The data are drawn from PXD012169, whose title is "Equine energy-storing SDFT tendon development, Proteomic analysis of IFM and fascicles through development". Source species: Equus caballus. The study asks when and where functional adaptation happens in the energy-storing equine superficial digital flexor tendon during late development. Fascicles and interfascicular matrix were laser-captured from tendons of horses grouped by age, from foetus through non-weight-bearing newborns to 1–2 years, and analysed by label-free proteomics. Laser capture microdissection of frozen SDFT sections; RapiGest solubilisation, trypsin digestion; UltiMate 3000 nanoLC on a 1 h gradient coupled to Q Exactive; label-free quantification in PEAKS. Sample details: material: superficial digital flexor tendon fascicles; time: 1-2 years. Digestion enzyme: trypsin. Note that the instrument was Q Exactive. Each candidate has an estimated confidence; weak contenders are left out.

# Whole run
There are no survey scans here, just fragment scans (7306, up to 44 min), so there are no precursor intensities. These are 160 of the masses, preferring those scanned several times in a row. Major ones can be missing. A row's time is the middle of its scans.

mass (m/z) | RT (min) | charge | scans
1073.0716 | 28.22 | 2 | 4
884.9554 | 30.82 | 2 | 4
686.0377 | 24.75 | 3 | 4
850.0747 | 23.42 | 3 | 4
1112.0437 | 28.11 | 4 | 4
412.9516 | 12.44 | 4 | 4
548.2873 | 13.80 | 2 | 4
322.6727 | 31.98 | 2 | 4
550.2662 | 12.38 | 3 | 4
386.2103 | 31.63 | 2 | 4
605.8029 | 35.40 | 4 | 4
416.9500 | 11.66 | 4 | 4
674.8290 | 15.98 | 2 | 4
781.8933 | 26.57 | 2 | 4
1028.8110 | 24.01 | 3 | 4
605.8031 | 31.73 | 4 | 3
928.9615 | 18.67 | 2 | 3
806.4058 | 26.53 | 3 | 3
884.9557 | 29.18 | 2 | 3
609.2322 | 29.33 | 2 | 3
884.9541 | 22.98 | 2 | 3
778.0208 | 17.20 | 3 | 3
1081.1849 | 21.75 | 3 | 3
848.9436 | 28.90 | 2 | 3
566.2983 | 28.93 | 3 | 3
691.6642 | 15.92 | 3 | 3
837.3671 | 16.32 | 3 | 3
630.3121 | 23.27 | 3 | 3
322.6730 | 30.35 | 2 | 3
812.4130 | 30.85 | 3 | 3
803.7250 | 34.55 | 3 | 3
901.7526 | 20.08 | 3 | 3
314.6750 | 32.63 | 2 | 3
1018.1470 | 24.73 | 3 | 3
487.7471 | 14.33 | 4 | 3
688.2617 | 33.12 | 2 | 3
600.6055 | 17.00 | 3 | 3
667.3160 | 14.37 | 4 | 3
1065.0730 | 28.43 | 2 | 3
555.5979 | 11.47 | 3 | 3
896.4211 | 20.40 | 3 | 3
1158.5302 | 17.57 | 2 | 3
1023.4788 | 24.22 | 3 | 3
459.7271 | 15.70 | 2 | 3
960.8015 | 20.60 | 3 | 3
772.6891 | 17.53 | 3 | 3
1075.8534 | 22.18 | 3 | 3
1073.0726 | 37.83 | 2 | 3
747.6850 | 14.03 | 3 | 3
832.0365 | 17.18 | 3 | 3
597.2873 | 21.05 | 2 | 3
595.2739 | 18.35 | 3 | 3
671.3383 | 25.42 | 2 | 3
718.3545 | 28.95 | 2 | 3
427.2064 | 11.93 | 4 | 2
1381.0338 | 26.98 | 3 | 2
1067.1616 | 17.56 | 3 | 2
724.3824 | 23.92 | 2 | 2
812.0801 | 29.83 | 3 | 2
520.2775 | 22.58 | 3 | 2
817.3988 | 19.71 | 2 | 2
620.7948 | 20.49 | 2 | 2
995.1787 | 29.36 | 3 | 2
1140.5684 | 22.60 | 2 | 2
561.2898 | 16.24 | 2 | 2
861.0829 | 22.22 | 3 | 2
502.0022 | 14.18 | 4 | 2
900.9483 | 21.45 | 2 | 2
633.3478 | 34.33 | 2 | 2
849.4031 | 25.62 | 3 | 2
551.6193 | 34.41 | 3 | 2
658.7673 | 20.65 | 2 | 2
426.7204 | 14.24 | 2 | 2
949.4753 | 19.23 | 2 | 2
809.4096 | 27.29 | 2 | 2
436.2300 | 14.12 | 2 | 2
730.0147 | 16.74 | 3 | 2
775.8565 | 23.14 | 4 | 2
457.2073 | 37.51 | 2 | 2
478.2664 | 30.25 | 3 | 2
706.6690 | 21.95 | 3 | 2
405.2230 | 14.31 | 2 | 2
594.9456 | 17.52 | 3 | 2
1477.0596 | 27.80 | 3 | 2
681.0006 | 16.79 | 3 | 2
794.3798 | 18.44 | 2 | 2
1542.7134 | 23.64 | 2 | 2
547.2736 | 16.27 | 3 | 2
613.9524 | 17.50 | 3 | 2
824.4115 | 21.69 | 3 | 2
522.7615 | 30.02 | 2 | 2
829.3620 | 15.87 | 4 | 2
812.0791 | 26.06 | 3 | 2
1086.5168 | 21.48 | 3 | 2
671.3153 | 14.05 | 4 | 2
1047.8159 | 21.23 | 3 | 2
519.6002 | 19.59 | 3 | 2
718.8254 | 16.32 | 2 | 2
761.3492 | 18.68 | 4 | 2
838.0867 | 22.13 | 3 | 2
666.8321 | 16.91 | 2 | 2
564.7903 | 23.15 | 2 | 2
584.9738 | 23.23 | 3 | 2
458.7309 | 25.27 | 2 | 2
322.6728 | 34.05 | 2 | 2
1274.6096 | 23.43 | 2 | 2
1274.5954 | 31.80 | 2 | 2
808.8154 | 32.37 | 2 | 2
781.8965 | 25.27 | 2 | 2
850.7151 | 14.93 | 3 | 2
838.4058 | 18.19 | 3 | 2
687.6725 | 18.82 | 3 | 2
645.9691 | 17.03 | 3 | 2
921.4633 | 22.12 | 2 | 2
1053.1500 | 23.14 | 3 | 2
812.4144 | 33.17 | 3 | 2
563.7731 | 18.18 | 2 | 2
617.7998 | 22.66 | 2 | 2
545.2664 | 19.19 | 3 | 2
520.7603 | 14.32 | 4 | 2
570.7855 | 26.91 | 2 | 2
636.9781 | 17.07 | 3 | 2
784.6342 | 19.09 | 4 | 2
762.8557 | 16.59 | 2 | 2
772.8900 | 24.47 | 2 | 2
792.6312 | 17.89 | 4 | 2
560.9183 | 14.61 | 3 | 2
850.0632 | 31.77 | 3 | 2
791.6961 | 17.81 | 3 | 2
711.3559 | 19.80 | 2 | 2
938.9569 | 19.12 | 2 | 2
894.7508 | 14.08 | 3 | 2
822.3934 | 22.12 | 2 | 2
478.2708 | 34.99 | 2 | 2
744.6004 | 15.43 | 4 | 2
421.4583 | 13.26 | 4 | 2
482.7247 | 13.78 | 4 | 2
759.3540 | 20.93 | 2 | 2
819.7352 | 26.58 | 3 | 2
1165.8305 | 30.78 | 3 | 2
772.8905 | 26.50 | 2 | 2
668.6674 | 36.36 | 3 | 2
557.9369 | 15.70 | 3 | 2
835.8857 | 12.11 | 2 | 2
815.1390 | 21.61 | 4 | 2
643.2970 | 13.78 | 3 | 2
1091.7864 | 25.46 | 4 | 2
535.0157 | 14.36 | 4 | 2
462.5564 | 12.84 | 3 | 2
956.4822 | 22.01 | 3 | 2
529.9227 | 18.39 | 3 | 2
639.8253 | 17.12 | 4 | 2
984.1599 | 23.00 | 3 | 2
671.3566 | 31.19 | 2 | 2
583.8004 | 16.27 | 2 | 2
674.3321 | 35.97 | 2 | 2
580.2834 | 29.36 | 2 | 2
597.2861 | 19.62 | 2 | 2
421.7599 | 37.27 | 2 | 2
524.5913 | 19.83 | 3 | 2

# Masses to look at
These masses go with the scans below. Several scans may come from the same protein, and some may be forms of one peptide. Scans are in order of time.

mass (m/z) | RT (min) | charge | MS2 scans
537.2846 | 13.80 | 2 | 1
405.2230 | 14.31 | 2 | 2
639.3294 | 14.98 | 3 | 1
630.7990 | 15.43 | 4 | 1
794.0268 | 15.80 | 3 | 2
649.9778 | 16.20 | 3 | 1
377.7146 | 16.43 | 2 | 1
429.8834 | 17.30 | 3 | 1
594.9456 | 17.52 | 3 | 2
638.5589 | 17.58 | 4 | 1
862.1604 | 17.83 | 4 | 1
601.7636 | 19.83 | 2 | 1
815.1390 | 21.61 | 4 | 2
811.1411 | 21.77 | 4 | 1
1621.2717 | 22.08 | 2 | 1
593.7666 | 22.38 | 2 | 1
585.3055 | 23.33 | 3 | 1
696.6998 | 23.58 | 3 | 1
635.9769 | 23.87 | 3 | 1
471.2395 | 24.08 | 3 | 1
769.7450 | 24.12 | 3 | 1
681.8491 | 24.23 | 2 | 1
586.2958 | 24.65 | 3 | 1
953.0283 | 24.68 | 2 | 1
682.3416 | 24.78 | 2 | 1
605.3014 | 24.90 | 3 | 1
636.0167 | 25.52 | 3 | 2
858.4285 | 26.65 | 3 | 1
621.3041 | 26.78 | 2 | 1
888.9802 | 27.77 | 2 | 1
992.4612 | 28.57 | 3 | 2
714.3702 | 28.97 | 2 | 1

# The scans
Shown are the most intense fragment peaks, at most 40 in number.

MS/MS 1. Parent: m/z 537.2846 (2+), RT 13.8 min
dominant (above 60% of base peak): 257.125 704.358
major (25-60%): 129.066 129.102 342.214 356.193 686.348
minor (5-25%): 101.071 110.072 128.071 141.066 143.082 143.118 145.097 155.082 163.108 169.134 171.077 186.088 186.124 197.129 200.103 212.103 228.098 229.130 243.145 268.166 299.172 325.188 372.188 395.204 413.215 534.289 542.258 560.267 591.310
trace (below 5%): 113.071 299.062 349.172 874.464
Labelled peaks: 704.358 y8, 129.066 b2, 186.088 b3, 257.125 b4, 129.102 y1-H2O, 686.348 y8-H2O, 101.071 a2, 229.130 a4, 200.103 AGA internal
Plausible peptides:
- GAGAIAGASASP[Oxidation]K (35%)

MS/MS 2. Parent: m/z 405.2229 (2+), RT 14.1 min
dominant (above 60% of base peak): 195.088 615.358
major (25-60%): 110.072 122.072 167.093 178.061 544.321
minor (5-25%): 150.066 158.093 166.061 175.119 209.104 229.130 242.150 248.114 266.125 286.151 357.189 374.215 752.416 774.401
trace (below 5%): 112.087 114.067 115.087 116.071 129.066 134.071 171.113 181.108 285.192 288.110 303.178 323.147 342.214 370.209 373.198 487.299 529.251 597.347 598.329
Labelled peaks: 175.119 y1, 303.178 y3, 374.215 y4, 487.299 y5, 544.321 y6, 615.358 y7, 752.416 y8, 195.088 b2, 266.125 b3, 323.147 b4, 158.093 y1-NH3, 229.130 y2-NH3, 286.151 y3-NH3, 357.189 y4-NH3, 598.329 y7-NH3, 248.114 b3-H2O, 167.093 a2, 129.066 AG internal, 171.113 GL internal, 181.108 HA-CO internal, 209.104 HA internal, 242.150 AGL internal, 110.072 imm(H), 112.087 imm(R-NH3)
Plausible peptides:
- GHAGLAGAR (99%)

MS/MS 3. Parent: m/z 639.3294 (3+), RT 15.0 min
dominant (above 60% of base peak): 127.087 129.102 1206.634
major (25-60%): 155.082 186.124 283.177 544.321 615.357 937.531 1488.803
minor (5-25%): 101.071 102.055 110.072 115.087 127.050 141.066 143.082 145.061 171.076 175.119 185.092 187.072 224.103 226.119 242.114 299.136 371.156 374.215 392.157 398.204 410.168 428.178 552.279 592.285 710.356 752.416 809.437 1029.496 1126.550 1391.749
Compared with scan 2, the neutral mass is about 1106.54 Da heavier. Recurring here: that scan's y1, y4, y6, y7 and y8.
Labelled peaks: 175.119 y1, 374.215 y4, 544.321 y6, 615.357 y7, 752.416 y8, 809.437 y9, 937.531 y10, 1206.634 y13, 1391.749 y15, 1488.803 y16, 155.082 b2, 242.114 b3, 299.136 b4, 428.178 b5, 224.103 b3-H2O, 410.168 b5-H2O, 127.087 a2, 127.050 SG-H2O internal, 145.061 SG internal, 185.092 PS internal, 186.124 GK internal, 187.072 GE internal, 283.177 PGK internal, 371.156 PSGE internal, 398.204 KPGD internal, 552.279 PGKPGD internal, 592.285 PGDKGH internal, 102.055 imm(E), 110.072 imm(H)
Plausible peptides:
- GPSGEPGKPGDKGHAGLAGAR (99%)

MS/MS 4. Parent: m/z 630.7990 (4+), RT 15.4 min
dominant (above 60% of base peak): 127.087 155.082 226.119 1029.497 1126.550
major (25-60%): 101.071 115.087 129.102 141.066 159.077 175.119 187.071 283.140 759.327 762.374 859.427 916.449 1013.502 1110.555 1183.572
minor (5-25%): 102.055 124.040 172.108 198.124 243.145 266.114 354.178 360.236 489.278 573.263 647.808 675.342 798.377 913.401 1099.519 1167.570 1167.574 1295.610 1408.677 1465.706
Labelled peaks: none made
Plausible peptides: no confident match

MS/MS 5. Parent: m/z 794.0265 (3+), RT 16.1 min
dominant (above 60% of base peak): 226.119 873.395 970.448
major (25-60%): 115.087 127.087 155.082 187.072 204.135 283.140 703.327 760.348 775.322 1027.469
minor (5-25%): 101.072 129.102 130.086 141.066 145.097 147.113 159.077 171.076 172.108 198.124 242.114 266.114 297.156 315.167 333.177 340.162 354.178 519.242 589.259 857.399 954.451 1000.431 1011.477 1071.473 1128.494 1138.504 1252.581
Labelled peaks: 147.113 y1, 204.135 y2, 333.177 y3, 519.242 y5, 703.327 y7, 760.348 y8, 873.395 y9, 970.448 y10, 1027.469 y11, 1252.581 y13, 187.072 b2, 1000.431 b11, 1071.473 b12, 1128.494 b13, 129.102 y1-H2O, 130.086 y1-NH3, 315.167 y3-H2O, 1138.504 y12-NH3, 159.077 a2, 127.087 GP-CO internal, 155.082 GP internal, 171.076 P[Oxidation]G internal, 198.124 PQ-CO internal, 226.119 PQ internal, 242.114 P[Oxidation]GA internal, 283.140 GPQ internal, 297.156 AAGP internal, 340.162 GPQG internal, 354.178 AGPQ internal, 101.072 imm(Q)
Plausible peptides:
- GESGNKGEP[Oxidation]GAAGPQGPP[Oxidation]GPSGEEGK (25%)

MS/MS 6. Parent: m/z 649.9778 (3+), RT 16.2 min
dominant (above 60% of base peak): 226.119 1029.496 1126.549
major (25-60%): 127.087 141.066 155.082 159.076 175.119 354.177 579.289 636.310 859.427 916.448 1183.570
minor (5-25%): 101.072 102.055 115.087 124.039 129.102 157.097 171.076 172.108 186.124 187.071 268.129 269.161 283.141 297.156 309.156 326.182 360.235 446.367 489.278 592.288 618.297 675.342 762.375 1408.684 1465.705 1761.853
Labelled peaks: 175.119 y1, 360.235 y3, 489.278 y4, 675.342 y6, 762.375 y7, 859.427 y8, 916.448 y9, 1029.496 y10, 1126.549 y11, 1183.570 y12, 592.288 y12²⁺, 1408.684 y14, 1465.705 y15, 1761.853 y19, 187.071 b2, 172.108 y3-NH3²⁺, 159.076 a2, 127.087 PG-CO internal, 155.082 PG internal, 171.076 P[Oxidation]G internal, 186.124 GK internal, 226.119 PQ internal, 268.129 GPP[Oxidation] internal, 283.141 GPQ internal, 297.156 PGAA internal, 354.177 AGPQ internal, 101.072 imm(Q), 102.055 imm(E)
Plausible peptides:
- GEPGAAGPQGPP[Oxidation]GPSGEEGKR (75%)

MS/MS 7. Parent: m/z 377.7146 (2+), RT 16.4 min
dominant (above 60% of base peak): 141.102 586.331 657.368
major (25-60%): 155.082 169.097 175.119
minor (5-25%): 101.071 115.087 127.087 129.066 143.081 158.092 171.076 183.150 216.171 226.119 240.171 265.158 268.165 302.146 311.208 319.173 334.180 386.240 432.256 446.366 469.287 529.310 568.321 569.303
Labelled peaks: 175.119 y1, 319.173 y3, 432.256 y4, 529.310 y5, 265.158 y5²⁺, 586.331 y6, 657.368 y7, 169.097 b2, 226.119 b3, 158.092 y1-NH3, 302.146 y3-NH3, 568.321 y6-H2O, 569.303 y6-NH3, 141.102 a2, 101.071 AG-CO internal, 127.087 GP-CO internal, 129.066 AG internal, 155.082 GP internal, 268.165 GPI internal
Plausible peptides:
- PAGPIGSR (99%)

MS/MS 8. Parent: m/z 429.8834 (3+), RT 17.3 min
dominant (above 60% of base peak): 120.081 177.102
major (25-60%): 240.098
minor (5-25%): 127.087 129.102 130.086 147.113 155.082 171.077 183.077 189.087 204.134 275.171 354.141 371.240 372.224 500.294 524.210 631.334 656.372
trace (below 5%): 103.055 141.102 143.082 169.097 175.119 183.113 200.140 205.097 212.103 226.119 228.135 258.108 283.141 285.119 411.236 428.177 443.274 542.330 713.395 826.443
Labelled peaks: 147.113 y1, 204.134 y2, 275.171 y3, 372.224 y4, 542.330 y6, 656.372 y7, 713.395 y8, 826.443 y9, 205.097 b2, 129.102 y1-H2O, 130.086 y1-NH3, 177.102 a2, 127.087 GP-CO internal, 141.102 PA-CO internal, 143.082 P[Oxidation]G-CO internal, 155.082 GP internal, 169.097 PA internal, 171.077 P[Oxidation]G internal, 200.140 NI-CO internal, 226.119 GPA internal, 228.135 NI internal, 240.098 P[Oxidation]GS-H2O internal, 258.108 P[Oxidation]GS internal, 283.141 GPAG internal, 285.119 P[Oxidation]GN internal, 428.177 P[Oxidation]GSP[Oxidation]G internal, 120.081 imm(F)
Plausible peptides:
- GFP[Oxidation]GSP[Oxidation]GNIGPAGK (70%)

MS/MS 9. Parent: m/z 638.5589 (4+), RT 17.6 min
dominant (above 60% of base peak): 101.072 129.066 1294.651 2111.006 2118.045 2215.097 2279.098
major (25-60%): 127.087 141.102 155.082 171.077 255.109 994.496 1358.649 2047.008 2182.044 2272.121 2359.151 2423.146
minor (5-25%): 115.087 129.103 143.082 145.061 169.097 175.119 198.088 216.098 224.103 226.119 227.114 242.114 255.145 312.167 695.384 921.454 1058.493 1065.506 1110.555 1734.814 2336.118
Labelled peaks: 175.119 y1, 1058.493 y10, 1358.649 y13, 2111.006 y21, 2182.044 y22, 2279.098 y23, 2336.118 y24, 2423.146 y25, 129.066 b2, 216.098 b3, 255.145 y2-NH3, 312.167 y3-NH3, 695.384 y7-CH4SO, 994.496 y10-CH4SO, 1294.651 y13-CH4SO, 1734.814 y18-CH4SO, 2047.008 y21-CH4SO, 2118.045 y22-CH4SO, 2215.097 y23-CH4SO, 2272.121 y24-CH4SO, 2359.151 y25-CH4SO, 198.088 b3-H2O, 255.109 b4-H2O, 101.072 a2, 127.087 GP-CO internal, 141.102 PA-CO internal, 143.082 P[Oxidation]G-CO internal, 145.061 SG internal, 155.082 GP internal, 169.097 PA internal, 171.077 P[Oxidation]G internal, 224.103 SGP-H2O internal, 226.119 GPA internal, 242.114 SGP internal
Plausible peptides:
- GASGPAGVRGPNGDSGRP[Oxidation]GEP[Oxidation]GLM[Oxidation]GPR (30%)

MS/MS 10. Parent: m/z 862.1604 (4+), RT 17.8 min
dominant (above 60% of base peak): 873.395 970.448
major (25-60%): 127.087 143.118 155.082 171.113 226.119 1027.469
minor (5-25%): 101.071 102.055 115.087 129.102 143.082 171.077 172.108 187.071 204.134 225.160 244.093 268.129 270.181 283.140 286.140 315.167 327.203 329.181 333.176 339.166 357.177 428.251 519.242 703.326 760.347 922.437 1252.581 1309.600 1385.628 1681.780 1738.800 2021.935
Labelled peaks: 204.134 y2, 333.176 y3, 519.242 y5, 703.326 y7, 760.347 y8, 873.395 y9, 970.448 y10, 1027.469 y11, 1252.581 y13, 1309.600 y14, 171.113 b2, 270.181 b3, 327.203 b4, 129.102 y1-H2O, 315.167 y3-H2O, 143.118 a2, 115.087 AA-CO internal, 127.087 GP-CO internal, 143.082 AA internal, 155.082 GP internal, 171.077 P[Oxidation]G internal, 187.071 GE internal, 226.119 PQ internal, 268.129 P[Oxidation]GP internal, 283.140 GPQ internal, 286.140 VGE internal, 339.166 P[Oxidation]GPA internal, 101.071 imm(Q), 102.055 imm(E)
Plausible peptides:
- GLVGEP[Oxidation]GPAGSKGESGNKGEP[Oxidation]GAAGPQGPP[Oxidation]GPSGEEGK (35%)

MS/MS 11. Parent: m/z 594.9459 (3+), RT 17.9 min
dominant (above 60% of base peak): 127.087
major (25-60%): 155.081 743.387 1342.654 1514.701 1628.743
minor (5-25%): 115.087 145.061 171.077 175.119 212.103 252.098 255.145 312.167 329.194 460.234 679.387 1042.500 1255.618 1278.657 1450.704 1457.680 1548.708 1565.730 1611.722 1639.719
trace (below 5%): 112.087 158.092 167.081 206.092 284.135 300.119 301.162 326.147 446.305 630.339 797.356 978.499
Labelled peaks: 175.119 y1, 329.194 y3, 460.234 y4, 630.339 y6, 743.387 y7, 1042.500 y10, 1255.618 y12, 1342.654 y13, 1457.680 y14, 1514.701 y15, 1628.743 y16, 155.081 b2, 326.147 b4, 158.092 y1-NH3, 255.145 y2-NH3, 312.167 y3-NH3, 1611.722 y16-NH3, 252.098 b3-NH3, 127.087 a2, 145.061 SG internal, 171.077 P[Oxidation]G internal, 212.103 PN internal, 300.119 P[Oxidation]GE internal, 301.162 SGR internal, 112.087 imm(R-NH3)
Plausible peptides:
- GPNGDSGRP[Oxidation]GEP[Oxidation]GLMGPR (70%)

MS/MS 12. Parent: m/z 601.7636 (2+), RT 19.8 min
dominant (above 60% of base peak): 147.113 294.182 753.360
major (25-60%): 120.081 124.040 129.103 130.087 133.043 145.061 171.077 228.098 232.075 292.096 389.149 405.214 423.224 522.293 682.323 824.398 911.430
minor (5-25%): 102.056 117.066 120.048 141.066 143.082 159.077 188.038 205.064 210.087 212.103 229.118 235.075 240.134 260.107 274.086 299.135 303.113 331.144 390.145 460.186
Labelled peaks: 147.113 y1, 294.182 y2, 423.224 y3, 522.293 y4, 682.323 y5, 753.360 y6, 824.398 y7, 911.430 y8, 145.061 b2, 292.096 b3, 129.103 y1-H2O, 130.087 y1-NH3, 405.214 y3-H2O, 228.098 b3-CH4SO, 274.086 b3-H2O, 117.066 a2, 141.066 SA-H2O internal, 143.082 AA internal, 159.077 SA internal, 205.064 GM[Oxidation] internal, 229.118 VE internal, 232.075 AC[Carbamidomethyl] internal, 235.075 M[Oxidation]S internal, 260.107 C[Carbamidomethyl]V internal, 303.113 AAC[Carbamidomethyl] internal, 331.144 AC[Carbamidomethyl]V internal, 389.149 C[Carbamidomethyl]VE internal, 390.145 SAAC[Carbamidomethyl] internal, 460.186 AC[Carbamidomethyl]VE internal, 102.056 imm(E), 120.081 imm(F), 133.043 imm(C(cam))
Plausible peptides:
- SGM[Oxidation]SAAC[Carbamidomethyl]VEFK (99%)

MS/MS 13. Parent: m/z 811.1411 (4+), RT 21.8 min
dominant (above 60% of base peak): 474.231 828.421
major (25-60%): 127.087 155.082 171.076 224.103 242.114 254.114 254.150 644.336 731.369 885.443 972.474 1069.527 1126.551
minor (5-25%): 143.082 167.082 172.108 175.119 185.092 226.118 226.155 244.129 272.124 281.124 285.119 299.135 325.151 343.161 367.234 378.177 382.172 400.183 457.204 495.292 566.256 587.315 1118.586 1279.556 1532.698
Labelled peaks: 175.119 y1, 474.231 y4, 587.315 y5, 644.336 y6, 731.369 y7, 828.421 y8, 885.443 y9, 972.474 y10, 1069.527 y11, 1126.551 y12, 155.082 b2, 242.114 b3, 299.135 b4, 566.256 b7, 1279.556 b14, 1532.698 b17, 457.204 y4-NH3, 224.103 b3-H2O, 281.124 b4-H2O, 378.177 b5-H2O, 127.087 a2, 143.082 P[Oxidation]G-CO internal, 167.082 PS-H2O internal, 171.076 P[Oxidation]G internal, 185.092 PS internal, 226.118 AGP internal, 254.114 P[Oxidation]GT-H2O internal, 254.150 PGV internal, 272.124 P[Oxidation]GT internal, 325.151 GPP[Oxidation]G internal, 343.161 AP[Oxidation]GT internal, 367.234 PGVL internal, 400.183 P[Oxidation]GTAG internal, 495.292 PGVLGA internal
Plausible peptides:
- GPSGPP[Oxidation]GP[Oxidation]DGNKGEPGVLGAP[Oxidation]GTAGPSGPSGLP[Oxidation]GER (20%)
- GPSGPP[Oxidation]GPDGNKGEP[Oxidation]GVLGAP[Oxidation]GTAGPSGPSGLP[Oxidation]GER (10%)
The doubt is over which residue is modified.

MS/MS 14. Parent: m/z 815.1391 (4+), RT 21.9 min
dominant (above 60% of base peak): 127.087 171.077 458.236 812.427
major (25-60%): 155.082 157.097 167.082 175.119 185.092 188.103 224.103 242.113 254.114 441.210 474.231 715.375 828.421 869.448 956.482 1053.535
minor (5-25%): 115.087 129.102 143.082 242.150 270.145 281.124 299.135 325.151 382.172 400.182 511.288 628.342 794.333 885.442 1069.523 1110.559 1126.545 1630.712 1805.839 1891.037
Labelled peaks: none made
Plausible peptides: not identified

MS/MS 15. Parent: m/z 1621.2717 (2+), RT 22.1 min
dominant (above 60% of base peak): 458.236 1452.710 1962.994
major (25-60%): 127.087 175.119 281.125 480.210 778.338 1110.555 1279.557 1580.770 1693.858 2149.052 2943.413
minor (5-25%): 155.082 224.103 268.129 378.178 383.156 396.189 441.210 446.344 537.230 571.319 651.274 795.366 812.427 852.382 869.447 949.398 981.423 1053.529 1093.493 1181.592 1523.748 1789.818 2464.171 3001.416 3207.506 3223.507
Labelled peaks: none made
Plausible peptides: unidentified

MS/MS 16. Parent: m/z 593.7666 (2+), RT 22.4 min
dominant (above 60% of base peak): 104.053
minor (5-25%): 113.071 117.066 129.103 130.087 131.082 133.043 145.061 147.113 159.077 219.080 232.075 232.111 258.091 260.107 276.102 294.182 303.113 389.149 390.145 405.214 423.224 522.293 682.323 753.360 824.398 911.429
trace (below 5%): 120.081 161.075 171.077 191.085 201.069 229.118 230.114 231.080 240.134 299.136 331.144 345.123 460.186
Against scan 12, the neutral mass is about 15.99 Da lighter. Shared peaks include that scan's y1, y2, y3, y4, y5, y6, y7 and y8. Moved by the same mass: scan 12's b3 to 276.102.
Labelled peaks: 147.113 y1, 294.182 y2, 423.224 y3, 522.293 y4, 682.323 y5, 753.360 y6, 824.398 y7, 911.429 y8, 145.061 b2, 276.102 b3, 129.103 y1-H2O, 130.087 y1-NH3, 405.214 y3-H2O, 258.091 b3-H2O, 345.123 b4-H2O, 117.066 a2, 131.082 SA-CO internal, 159.077 SA internal, 191.085 MS-CO internal, 201.069 MS-H2O internal, 219.080 MS internal, 229.118 VE internal, 230.114 SAA internal, 232.075 AC[Carbamidomethyl] internal, 232.111 C[Carbamidomethyl]V-CO internal, 260.107 C[Carbamidomethyl]V internal, 303.113 AAC[Carbamidomethyl] internal, 331.144 AC[Carbamidomethyl]V internal, 389.149 C[Carbamidomethyl]VE internal, 390.145 SAAC[Carbamidomethyl] internal, 460.186 AC[Carbamidomethyl]VE internal, 104.053 imm(M), 120.081 imm(F), 133.043 imm(C(cam))
Plausible peptides:
- SGMSAAC[Carbamidomethyl]VEFK (99%)

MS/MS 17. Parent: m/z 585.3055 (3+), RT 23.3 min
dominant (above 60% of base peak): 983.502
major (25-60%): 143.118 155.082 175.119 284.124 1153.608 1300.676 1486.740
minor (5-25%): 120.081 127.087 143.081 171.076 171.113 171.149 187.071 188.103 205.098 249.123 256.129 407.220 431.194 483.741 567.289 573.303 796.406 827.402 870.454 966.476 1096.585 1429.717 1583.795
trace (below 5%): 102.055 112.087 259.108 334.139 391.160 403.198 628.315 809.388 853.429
Labelled peaks: 175.119 y1, 407.220 y8²⁺, 870.454 y9, 983.502 y10, 1096.585 y11, 1153.608 y12, 1300.676 y13, 1429.717 y14, 1486.740 y15, 1583.795 y16, 171.113 b2, 628.315 y6-NH3, 796.406 y8-NH3, 853.429 y9-NH3, 966.476 y10-NH3, 483.741 y10-NH3²⁺, 143.118 a2, 127.087 PG-CO internal, 143.081 P[Oxidation]G-CO internal, 155.082 PG internal, 171.076 P[Oxidation]G internal, 187.071 GE internal, 205.098 FG internal, 284.124 PGE internal, 334.139 GEF internal, 391.160 GEFG internal, 431.194 PGEF internal, 102.055 imm(E), 112.087 imm(R-NH3), 120.081 imm(F)
Plausible peptides:
- GLPGEFGLP[Oxidation]GPAGARGER (90%)

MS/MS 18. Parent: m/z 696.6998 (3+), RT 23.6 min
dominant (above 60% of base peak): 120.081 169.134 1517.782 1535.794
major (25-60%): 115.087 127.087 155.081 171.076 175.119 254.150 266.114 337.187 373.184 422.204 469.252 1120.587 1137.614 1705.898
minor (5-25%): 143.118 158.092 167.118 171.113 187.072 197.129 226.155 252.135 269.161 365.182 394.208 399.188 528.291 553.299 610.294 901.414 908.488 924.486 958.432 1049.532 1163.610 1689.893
Labelled peaks: 175.119 y1, 528.291 y6, 924.486 y10, 1137.614 y12, 1535.794 y16, 1705.898 y18, 187.072 b2, 553.299 b6, 158.092 y1-NH3, 1120.587 y12-NH3, 1517.782 y16-H2O, 266.114 b3-H2O, 365.182 b4-H2O, 422.204 b5-H2O, 127.087 GP-CO internal, 143.118 GL-CO internal, 155.081 GP internal, 169.134 PV-CO internal, 171.076 P[Oxidation]G internal, 171.113 GL internal, 197.129 PV internal, 254.150 GPV internal, 399.188 P[Oxidation]GID internal
Plausible peptides:
- EGPVGLP[Oxidation]GIDGRP[Oxidation]GP[Oxidation]IGPAGAR (35%)

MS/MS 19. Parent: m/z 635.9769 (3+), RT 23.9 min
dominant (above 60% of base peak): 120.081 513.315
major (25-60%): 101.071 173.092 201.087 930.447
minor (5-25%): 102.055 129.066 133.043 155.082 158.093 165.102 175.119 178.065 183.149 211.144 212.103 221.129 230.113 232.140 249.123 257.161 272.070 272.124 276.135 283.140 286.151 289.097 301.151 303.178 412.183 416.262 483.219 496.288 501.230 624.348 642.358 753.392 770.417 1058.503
Labelled peaks: 175.119 y1, 232.140 y2, 303.178 y3, 416.262 y4, 513.315 y5, 257.161 y5²⁺, 642.358 y6, 770.417 y7, 930.447 y8, 1058.503 y9, 201.087 b2, 272.124 b3, 501.230 b6, 158.093 y1-NH3, 286.151 y3-NH3, 496.288 y5-NH3, 624.348 y6-H2O, 753.392 y7-NH3, 412.183 b5-H2O, 483.219 b6-H2O, 173.092 a2, 129.066 AG internal, 183.149 PL-CO internal, 211.144 PL internal, 212.103 AGT-H2O internal, 221.129 TF-CO internal, 230.113 AGT internal, 249.123 TF internal, 276.135 FQ internal, 289.097 QC[Carbamidomethyl] internal, 301.151 AGTA internal, 101.071 imm(Q), 102.055 imm(E), 120.081 imm(F), 133.043 imm(C(cam))
Plausible peptides:
- AEAGTAVTFQC[Carbamidomethyl]QEPLAGR (99%)

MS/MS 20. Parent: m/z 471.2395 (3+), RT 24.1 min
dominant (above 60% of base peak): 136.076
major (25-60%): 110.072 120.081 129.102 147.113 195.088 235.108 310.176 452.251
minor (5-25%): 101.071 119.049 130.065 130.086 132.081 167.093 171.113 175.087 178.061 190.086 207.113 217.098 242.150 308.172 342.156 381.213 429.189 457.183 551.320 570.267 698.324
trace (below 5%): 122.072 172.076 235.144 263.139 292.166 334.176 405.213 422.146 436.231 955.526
Labelled peaks: 147.113 y1, 310.176 y2, 381.213 y3, 452.251 y4, 551.320 y5, 955.526 y8, 457.183 b4, 570.267 b5, 698.324 b6, 129.102 y1-H2O, 130.086 y1-NH3, 292.166 y2-H2O, 235.108 a2, 429.189 a4, 167.093 GH-CO internal, 171.113 VA internal, 195.088 GH internal, 235.144 YV-CO internal, 242.150 IQ internal, 263.139 YV internal, 308.172 GHI internal, 334.176 YVA internal, 342.156 FGH internal, 405.213 IQY internal, 436.231 GHIQ internal, 101.071 imm(Q), 110.072 imm(H), 120.081 imm(F), 136.076 imm(Y)
Plausible peptides:
- DFGHIQYVAAYK (99%)

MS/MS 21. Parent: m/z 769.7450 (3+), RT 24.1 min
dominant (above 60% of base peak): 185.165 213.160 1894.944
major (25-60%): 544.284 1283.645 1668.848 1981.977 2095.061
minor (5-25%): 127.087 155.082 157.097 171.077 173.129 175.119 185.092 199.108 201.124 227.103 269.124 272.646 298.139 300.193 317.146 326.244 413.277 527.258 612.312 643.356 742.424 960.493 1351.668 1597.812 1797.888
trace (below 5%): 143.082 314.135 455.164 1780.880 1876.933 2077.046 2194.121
Labelled peaks: 175.119 y1, 544.284 y5, 272.646 y5²⁺, 643.356 y6, 742.424 y7, 960.493 y9, 1283.645 y12, 1597.812 y15, 1668.848 y16, 1797.888 y17, 1894.944 y18, 1981.977 y19, 2095.061 y20, 2194.121 y21, 213.160 b2, 326.244 b3, 413.277 b4, 527.258 y5-NH3, 1780.880 y17-NH3, 1876.933 y18-H2O, 2077.046 y20-H2O, 185.165 a2, 127.087 PG-CO internal, 155.082 PG internal, 157.097 SP-CO internal, 173.129 LS-CO internal, 185.092 SP internal, 199.108 PE-CO internal, 201.124 LS internal, 227.103 PE internal, 269.124 PGN internal, 298.139 PEA internal, 300.193 VLS internal, 314.135 SPE internal, 612.312 PEAGTR internal
Plausible peptides:
- IVLSPEAGTRPPESMVVPGNTR (75%)

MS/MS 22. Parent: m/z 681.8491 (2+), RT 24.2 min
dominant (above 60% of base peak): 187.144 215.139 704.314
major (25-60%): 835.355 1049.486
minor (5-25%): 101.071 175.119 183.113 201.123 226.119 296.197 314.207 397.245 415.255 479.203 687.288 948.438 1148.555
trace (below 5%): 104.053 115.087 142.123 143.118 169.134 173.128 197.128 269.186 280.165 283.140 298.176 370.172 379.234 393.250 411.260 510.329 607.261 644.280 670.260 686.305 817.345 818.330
Labelled peaks: 175.119 y1, 479.203 y4, 607.261 y5, 704.314 y6, 835.355 y7, 948.438 y8, 1049.486 y9, 1148.555 y10, 215.139 b2, 314.207 b3, 415.255 b4, 686.305 y6-H2O, 687.288 y6-NH3, 817.345 y7-H2O, 818.330 y7-NH3, 197.128 b2-H2O, 296.197 b3-H2O, 397.245 b4-H2O, 510.329 b5-H2O, 187.144 a2, 173.128 VT-CO internal, 183.113 VT-H2O internal, 201.123 VT internal, 226.119 PQ internal, 283.140 PQG internal, 370.172 PQGS internal, 101.071 imm(Q), 104.053 imm(M)
Plausible peptides:
- TLVTIMPQGSC[Carbamidomethyl]R (99%)

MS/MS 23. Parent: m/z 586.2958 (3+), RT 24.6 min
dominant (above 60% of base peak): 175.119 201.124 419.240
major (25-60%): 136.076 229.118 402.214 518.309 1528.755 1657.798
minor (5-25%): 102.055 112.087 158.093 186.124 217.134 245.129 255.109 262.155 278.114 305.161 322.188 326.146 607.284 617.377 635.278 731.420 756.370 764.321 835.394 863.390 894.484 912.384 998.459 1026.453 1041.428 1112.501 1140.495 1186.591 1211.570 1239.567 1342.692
Labelled peaks: 175.119 y1, 322.188 y2, 419.240 y3, 518.309 y4, 617.377 y5, 731.420 y6, 894.484 y7, 1186.591 y9, 1342.692 y10, 1528.755 y12, 1657.798 y13, 229.118 b2, 863.390 b7, 1026.453 b8, 1140.495 b9, 1239.567 b10, 158.093 y1-NH3, 305.161 y2-NH3, 402.214 y3-NH3, 756.370 y12-NH3²⁺, 201.124 a2, 835.394 a7, 998.459 a8, 1112.501 a9, 1211.570 a10, 217.134 PF-CO internal, 245.129 PF internal, 278.114 YN internal, 102.055 imm(E), 112.087 imm(R-NH3), 136.076 imm(Y)
Plausible peptides:
- VEADRYEYNVVPFR (99%)

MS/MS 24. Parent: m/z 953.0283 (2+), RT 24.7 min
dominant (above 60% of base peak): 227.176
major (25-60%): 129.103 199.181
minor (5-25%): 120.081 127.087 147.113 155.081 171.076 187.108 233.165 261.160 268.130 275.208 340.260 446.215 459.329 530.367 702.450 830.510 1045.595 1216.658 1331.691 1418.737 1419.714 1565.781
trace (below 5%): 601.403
Labelled peaks: 147.113 y1, 275.208 y2, 459.329 y4, 530.367 y5, 601.403 y6, 702.450 y7, 830.510 y9, 1045.595 y11, 1216.658 y13, 1331.691 y14, 1565.781 y16, 227.176 b2, 340.260 b3, 129.103 y1-H2O, 199.181 a2, 233.165 LF-CO internal, 261.160 LF internal, 120.081 imm(F)
Plausible peptides:
- LLLFSDGNSQGATAAAIKK (99%)

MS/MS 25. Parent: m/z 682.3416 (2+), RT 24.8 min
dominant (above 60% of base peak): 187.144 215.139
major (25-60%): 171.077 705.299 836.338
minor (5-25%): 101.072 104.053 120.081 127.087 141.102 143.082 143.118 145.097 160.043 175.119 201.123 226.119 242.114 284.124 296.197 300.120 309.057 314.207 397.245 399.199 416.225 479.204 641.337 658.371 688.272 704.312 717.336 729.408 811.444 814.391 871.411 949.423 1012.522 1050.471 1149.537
Compared with scan 22, the neutral mass is about 0.98 Da heavier. Recurring here: scan 22's b2, b3, y1 and y4. Moved by the same mass: that scan's y6 to 705.299, y7 to 836.338, y8 to 949.423, y9 to 1050.471, y10 to 1149.537.
Labelled peaks: 175.119 y1, 479.204 y4, 705.299 y6, 836.338 y7, 949.423 y8, 1050.471 y9, 1149.537 y10, 215.139 b2, 314.207 b3, 688.272 y6-NH3, 296.197 b3-H2O, 397.245 b4-H2O, 187.144 a2, 201.123 VT internal, 284.124 PQ[Deamidated]G internal, 104.053 imm(M)
Plausible peptides:
- TLVTIMPQ[Deamidated]GSC[Carbamidomethyl]R (95%)

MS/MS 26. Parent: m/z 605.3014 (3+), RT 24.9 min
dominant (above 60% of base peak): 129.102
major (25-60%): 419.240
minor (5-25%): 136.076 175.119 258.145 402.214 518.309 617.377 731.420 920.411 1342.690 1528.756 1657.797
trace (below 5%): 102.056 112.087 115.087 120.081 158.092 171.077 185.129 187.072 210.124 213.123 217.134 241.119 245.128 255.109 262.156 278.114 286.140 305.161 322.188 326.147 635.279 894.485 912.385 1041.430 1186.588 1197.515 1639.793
Against scan 23, the neutral mass is about 57.02 Da heavier. Shared peaks include scan 23's y4, y5, y6, y7, y9, y10, y12 and y13. Moved by the same mass: scan 23's b2 to 286.140, b7 to 920.411, b9 to 1197.515.
Labelled peaks: 175.119 y1, 322.188 y2, 419.240 y3, 210.124 y3²⁺, 518.309 y4, 617.377 y5, 731.420 y6, 894.485 y7, 1186.588 y9, 1342.690 y10, 1528.756 y12, 1657.797 y13, 286.140 b2, 920.411 b7, 1197.515 b9, 158.092 y1-NH3, 305.161 y2-NH3, 402.214 y3-NH3, 129.102 a1, 258.145 a2, 187.072 AD internal, 217.134 PF-CO internal, 245.128 PF internal, 278.114 YN internal, 102.056 imm(E), 112.087 imm(R-NH3), 120.081 imm(F), 136.076 imm(Y)
Plausible peptides:
- [Carbamidomethyl]-VEADRYEYNVVPFR (90%)

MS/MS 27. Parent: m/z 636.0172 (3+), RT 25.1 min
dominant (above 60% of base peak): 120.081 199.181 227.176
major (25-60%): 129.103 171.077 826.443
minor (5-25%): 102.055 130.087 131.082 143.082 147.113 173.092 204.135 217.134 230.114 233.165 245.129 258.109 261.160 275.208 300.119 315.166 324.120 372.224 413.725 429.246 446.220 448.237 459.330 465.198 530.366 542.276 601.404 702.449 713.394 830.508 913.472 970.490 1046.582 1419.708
Against scan 24, the neutral mass is about 0.99 Da heavier. Recurring here: scan 24's b2, y1, y2, y4, y5, y6, y7 and y9. Shifted by that mass: that scan's y11 to 1046.582.
Labelled peaks: 147.113 y1, 275.208 y2, 459.330 y4, 530.366 y5, 601.404 y6, 702.449 y7, 830.508 y9, 1046.582 y11, 1419.708 y15, 227.176 b2, 129.103 y1-H2O, 130.087 y1-NH3, 199.181 a2, 143.082 AA internal, 173.092 AT internal, 230.114 GAT internal, 233.165 LF-CO internal, 258.109 Q[Deamidated]GA internal, 261.160 LF internal, 315.166 ATAA internal, 120.081 imm(F)
Plausible peptides:
- LLLFSDGNSQ[Deamidated]GATAAAIKK (85%)
- LLLFSDGN[Deamidated]SQGATAAAIKK (10%)
The doubt is over which residue is modified.

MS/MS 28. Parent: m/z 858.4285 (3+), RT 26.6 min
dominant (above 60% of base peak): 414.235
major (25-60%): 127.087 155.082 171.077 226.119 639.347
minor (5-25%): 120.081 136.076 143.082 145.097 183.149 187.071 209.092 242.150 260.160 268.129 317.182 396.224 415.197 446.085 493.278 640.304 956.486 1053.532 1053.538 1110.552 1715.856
Labelled peaks: 260.160 y2, 317.182 y3, 414.235 y4, 639.347 y7, 956.486 y10, 1053.538 y11, 1110.552 y12, 242.150 y2-H2O, 396.224 y4-H2O, 127.087 GP-CO internal, 143.082 P[Oxidation]G-CO internal, 155.082 GP internal, 171.077 P[Oxidation]G internal, 226.119 GPA internal, 268.129 GPP[Oxidation] internal, 415.197 PP[Oxidation]GF internal, 493.278 PAGPIG internal, 120.081 imm(F)
Plausible peptides:
- GSDGSVGPVGPAGPIGSAGPP[Oxidation]GFPGAPGP[Oxidation]K (35%)

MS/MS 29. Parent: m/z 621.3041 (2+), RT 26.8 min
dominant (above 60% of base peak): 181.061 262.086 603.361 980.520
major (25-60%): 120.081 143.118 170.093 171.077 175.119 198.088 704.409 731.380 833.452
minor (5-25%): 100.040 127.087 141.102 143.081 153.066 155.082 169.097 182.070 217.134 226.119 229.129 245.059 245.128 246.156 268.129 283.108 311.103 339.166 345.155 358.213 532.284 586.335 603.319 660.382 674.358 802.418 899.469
Labelled peaks: 175.119 y1, 246.156 y2, 603.361 y5, 704.409 y6, 833.452 y7, 980.520 y8, 262.086 b2, 229.129 y2-NH3, 586.335 y5-NH3, 198.088 b2-CH4SO, 245.059 b2-NH3, 345.155 b3-CH4SO, 217.134 PF-CO internal, 245.128 PF internal, 358.213 PFL internal, 120.081 imm(F)
Plausible peptides:
- NM[Oxidation]FETPFLAR (99%)

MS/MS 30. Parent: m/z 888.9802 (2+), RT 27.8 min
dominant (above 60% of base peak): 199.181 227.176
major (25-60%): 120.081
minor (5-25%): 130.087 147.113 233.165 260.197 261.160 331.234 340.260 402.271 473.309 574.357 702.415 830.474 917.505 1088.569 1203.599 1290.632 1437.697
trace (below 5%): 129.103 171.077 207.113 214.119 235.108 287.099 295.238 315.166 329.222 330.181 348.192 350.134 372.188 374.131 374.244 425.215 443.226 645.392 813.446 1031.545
Compared with scan 24, the neutral mass is about 128.10 Da lighter. The peaks in common include that scan's b2, b3 and y1. Moved by the same mass: that scan's y4 to 331.234 (y3 here), y5 to 402.271 (y4 here), y6 to 473.309 (y5 here), y9 to 702.415 (y8 here), y11 to 917.505 (y10 here).
Labelled peaks: 147.113 y1, 260.197 y2, 331.234 y3, 402.271 y4, 473.309 y5, 645.392 y7, 702.415 y8, 830.474 y9, 917.505 y10, 1031.545 y11, 1088.569 y12, 1290.632 y14, 1437.697 y15, 227.176 b2, 340.260 b3, 574.357 b5, 1203.599 b12, 129.103 y1-H2O, 130.087 y1-NH3, 813.446 y9-NH3, 199.181 a2, 207.113 FS-CO internal, 214.119 AAA internal, 233.165 LF-CO internal, 235.108 FS internal, 261.160 LF internal, 287.099 DGN internal, 315.166 ATAA internal, 330.181 LFS-H2O internal, 348.192 LFS internal, 350.134 FSD internal, 374.131 SDGN internal, 374.244 LLF internal, 120.081 imm(F)
Plausible peptides:
- LLLFSDGNSQGATAAAIK (99%)

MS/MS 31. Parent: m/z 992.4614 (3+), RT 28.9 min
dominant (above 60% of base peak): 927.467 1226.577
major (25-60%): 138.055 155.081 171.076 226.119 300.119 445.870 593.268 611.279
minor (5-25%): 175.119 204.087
Labelled peaks: 175.119 y1, 927.467 y10, 1226.577 y13, 155.081 b2, 611.279 b8, 593.268 b8-H2O, 171.076 P[Oxidation]G internal, 226.119 PQ internal, 300.119 GEP[Oxidation] internal
Plausible peptides:
- GPP[Oxidation]GASGAP[Oxidation]GPQGFQGPAGEP[Oxidation]GEP[Oxidation]GQTGPAGAR (30%)

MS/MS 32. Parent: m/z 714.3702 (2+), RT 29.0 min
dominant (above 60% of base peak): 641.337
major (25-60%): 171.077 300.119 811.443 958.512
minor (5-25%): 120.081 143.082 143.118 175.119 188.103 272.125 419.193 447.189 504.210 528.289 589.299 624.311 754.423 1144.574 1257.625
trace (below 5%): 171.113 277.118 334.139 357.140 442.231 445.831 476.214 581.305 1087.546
Relative to scan 17, the neutral mass is about 326.17 Da lighter. Shared peaks include scan 17's b2 and y1. Moved by the same mass: scan 17's y16 to 1257.625 (y13 here).
Labelled peaks: 175.119 y1, 528.289 y6, 641.337 y7, 754.423 y8, 811.443 y9, 958.512 y10, 1087.546 y11, 1144.574 y12, 1257.625 y13, 171.113 b2, 624.311 y7-NH3, 143.118 a2, 143.082 P[Oxidation]G-CO internal, 171.077 P[Oxidation]G internal, 277.118 EF internal, 300.119 P[Oxidation]GE internal, 334.139 GEF internal, 447.189 P[Oxidation]GEF internal, 504.210 P[Oxidation]GEFG internal, 120.081 imm(F)
Plausible peptides:
- GLP[Oxidation]GEFGLP[Oxidation]GPAGAR (75%)

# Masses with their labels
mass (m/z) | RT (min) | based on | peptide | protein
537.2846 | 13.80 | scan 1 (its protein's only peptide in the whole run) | GAGAIAGASASP[Oxidation]K (only a guess) | DSP, if the peptide is right (rests on one peptide)
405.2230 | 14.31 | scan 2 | GHAGLAGAR | COL1A2
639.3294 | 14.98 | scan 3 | GPSGEPGKPGDKGHAGLAGAR | COL1A2
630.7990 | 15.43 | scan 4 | unlabelled | -
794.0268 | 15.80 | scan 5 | GESGNKGEP[Oxidation]GAAGPQGPP[Oxidation]GPSGEEGK (only a guess) | COL1A2, if the peptide is right
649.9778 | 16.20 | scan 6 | GEPGAAGPQGPP[Oxidation]GPSGEEGKR (uncertain) | COL1A2, if the peptide is right
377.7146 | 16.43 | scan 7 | PAGPIGSR | COL1A2
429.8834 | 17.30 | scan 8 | GFP[Oxidation]GSP[Oxidation]GNIGPAGK (uncertain) | COL1A2, if the peptide is right
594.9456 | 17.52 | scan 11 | GPNGDSGRP[Oxidation]GEP[Oxidation]GLMGPR (uncertain) | COL1A2, if the peptide is right
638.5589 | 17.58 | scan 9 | GASGPAGVRGPNGDSGRP[Oxidation]GEP[Oxidation]GLM[Oxidation]GPR (only a guess) | COL1A2, if the peptide is right
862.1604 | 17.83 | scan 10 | GLVGEP[Oxidation]GPAGSKGESGNKGEP[Oxidation]GAAGPQGPP[Oxidation]GPSGEEGK (only a guess) | COL1A2, if the peptide is right
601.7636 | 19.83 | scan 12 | SGM[Oxidation]SAAC[Carbamidomethyl]VEFK | CILP2
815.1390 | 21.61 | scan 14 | unlabelled | -
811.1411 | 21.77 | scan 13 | GPSGPP[Oxidation]GP[Oxidation]DGNKGEPGVLGAP[Oxidation]GTAGPSGPSGLP[Oxidation]GER (only a guess) | COL1A2, if the peptide is right
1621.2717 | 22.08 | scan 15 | unlabelled | -
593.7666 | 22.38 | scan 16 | SGMSAAC[Carbamidomethyl]VEFK | CILP2
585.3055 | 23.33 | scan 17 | GLPGEFGLP[Oxidation]GPAGARGER | COL1A2
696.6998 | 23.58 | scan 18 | EGPVGLP[Oxidation]GIDGRP[Oxidation]GP[Oxidation]IGPAGAR (only a guess) | COL1A2, if the peptide is right
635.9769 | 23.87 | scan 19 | AEAGTAVTFQC[Carbamidomethyl]QEPLAGR | CILP2
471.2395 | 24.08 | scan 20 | DFGHIQYVAAYK | MFGE8
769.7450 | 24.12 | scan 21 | IVLSPEAGTRPPESMVVPGNTR (uncertain) | -
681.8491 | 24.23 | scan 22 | TLVTIMPQGSC[Carbamidomethyl]R | CILP2
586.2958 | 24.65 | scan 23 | VEADRYEYNVVPFR | CILP2
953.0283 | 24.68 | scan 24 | LLLFSDGNSQGATAAAIKK | COL6A1
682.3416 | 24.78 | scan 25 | TLVTIMPQ[Deamidated]GSC[Carbamidomethyl]R | CILP2
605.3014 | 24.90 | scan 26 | [Carbamidomethyl]-VEADRYEYNVVPFR | CILP2
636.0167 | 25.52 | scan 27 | LLLFSDGNSQ[Deamidated]GATAAAIKK (site uncertain) | COL6A1
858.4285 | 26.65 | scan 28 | GSDGSVGPVGPAGPIGSAGPP[Oxidation]GFPGAPGP[Oxidation]K (only a guess) | COL1A2, if the peptide is right
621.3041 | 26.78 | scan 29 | NM[Oxidation]FETPFLAR | MFGE8
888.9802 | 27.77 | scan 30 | LLLFSDGNSQGATAAAIK | COL6A1
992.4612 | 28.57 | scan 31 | GPP[Oxidation]GASGAP[Oxidation]GPQGFQGPAGEP[Oxidation]GEP[Oxidation]GQTGPAGAR (only a guess) | COL1A2, if the peptide is right
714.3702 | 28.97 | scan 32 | GLP[Oxidation]GEFGLP[Oxidation]GPAGAR (uncertain) | COL1A2, if the peptide is right

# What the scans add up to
- Scans 2, 3, 7 and 17: 4 peptides of Collagen type I alpha 2 chain (COL1A2, F6RTI8). These scans cover residues 497-517, 572-589 and 600-607 of its 1364 residues. Scans 5, 6, 8, 9, 10, 11, 13, 18, 28, 31 and 32 may belong here too.
- Scans 12, 16, 19, 22, 23, 25 and 26: 4 peptides of Cartilage intermediate layer protein 2 (CILP2, F7CCP9). These scans cover residues 903-916, 985-995, 1009-1020 and 1095-1112 of its 1157 residues.
- Scans 20 and 29: 2 peptides of Milk fat globule EGF and factor V/VIII domain containing (MFGE8, F7B0S3). These scans cover residues 425-436 and 472-481 of its 503 residues.
- Scans 24, 27 and 30: 2 peptides of Collagen alpha-1(VI) chain (COL6A1, A0A3Q2KM06). These scans cover residues 938-956 of its 1027 residues.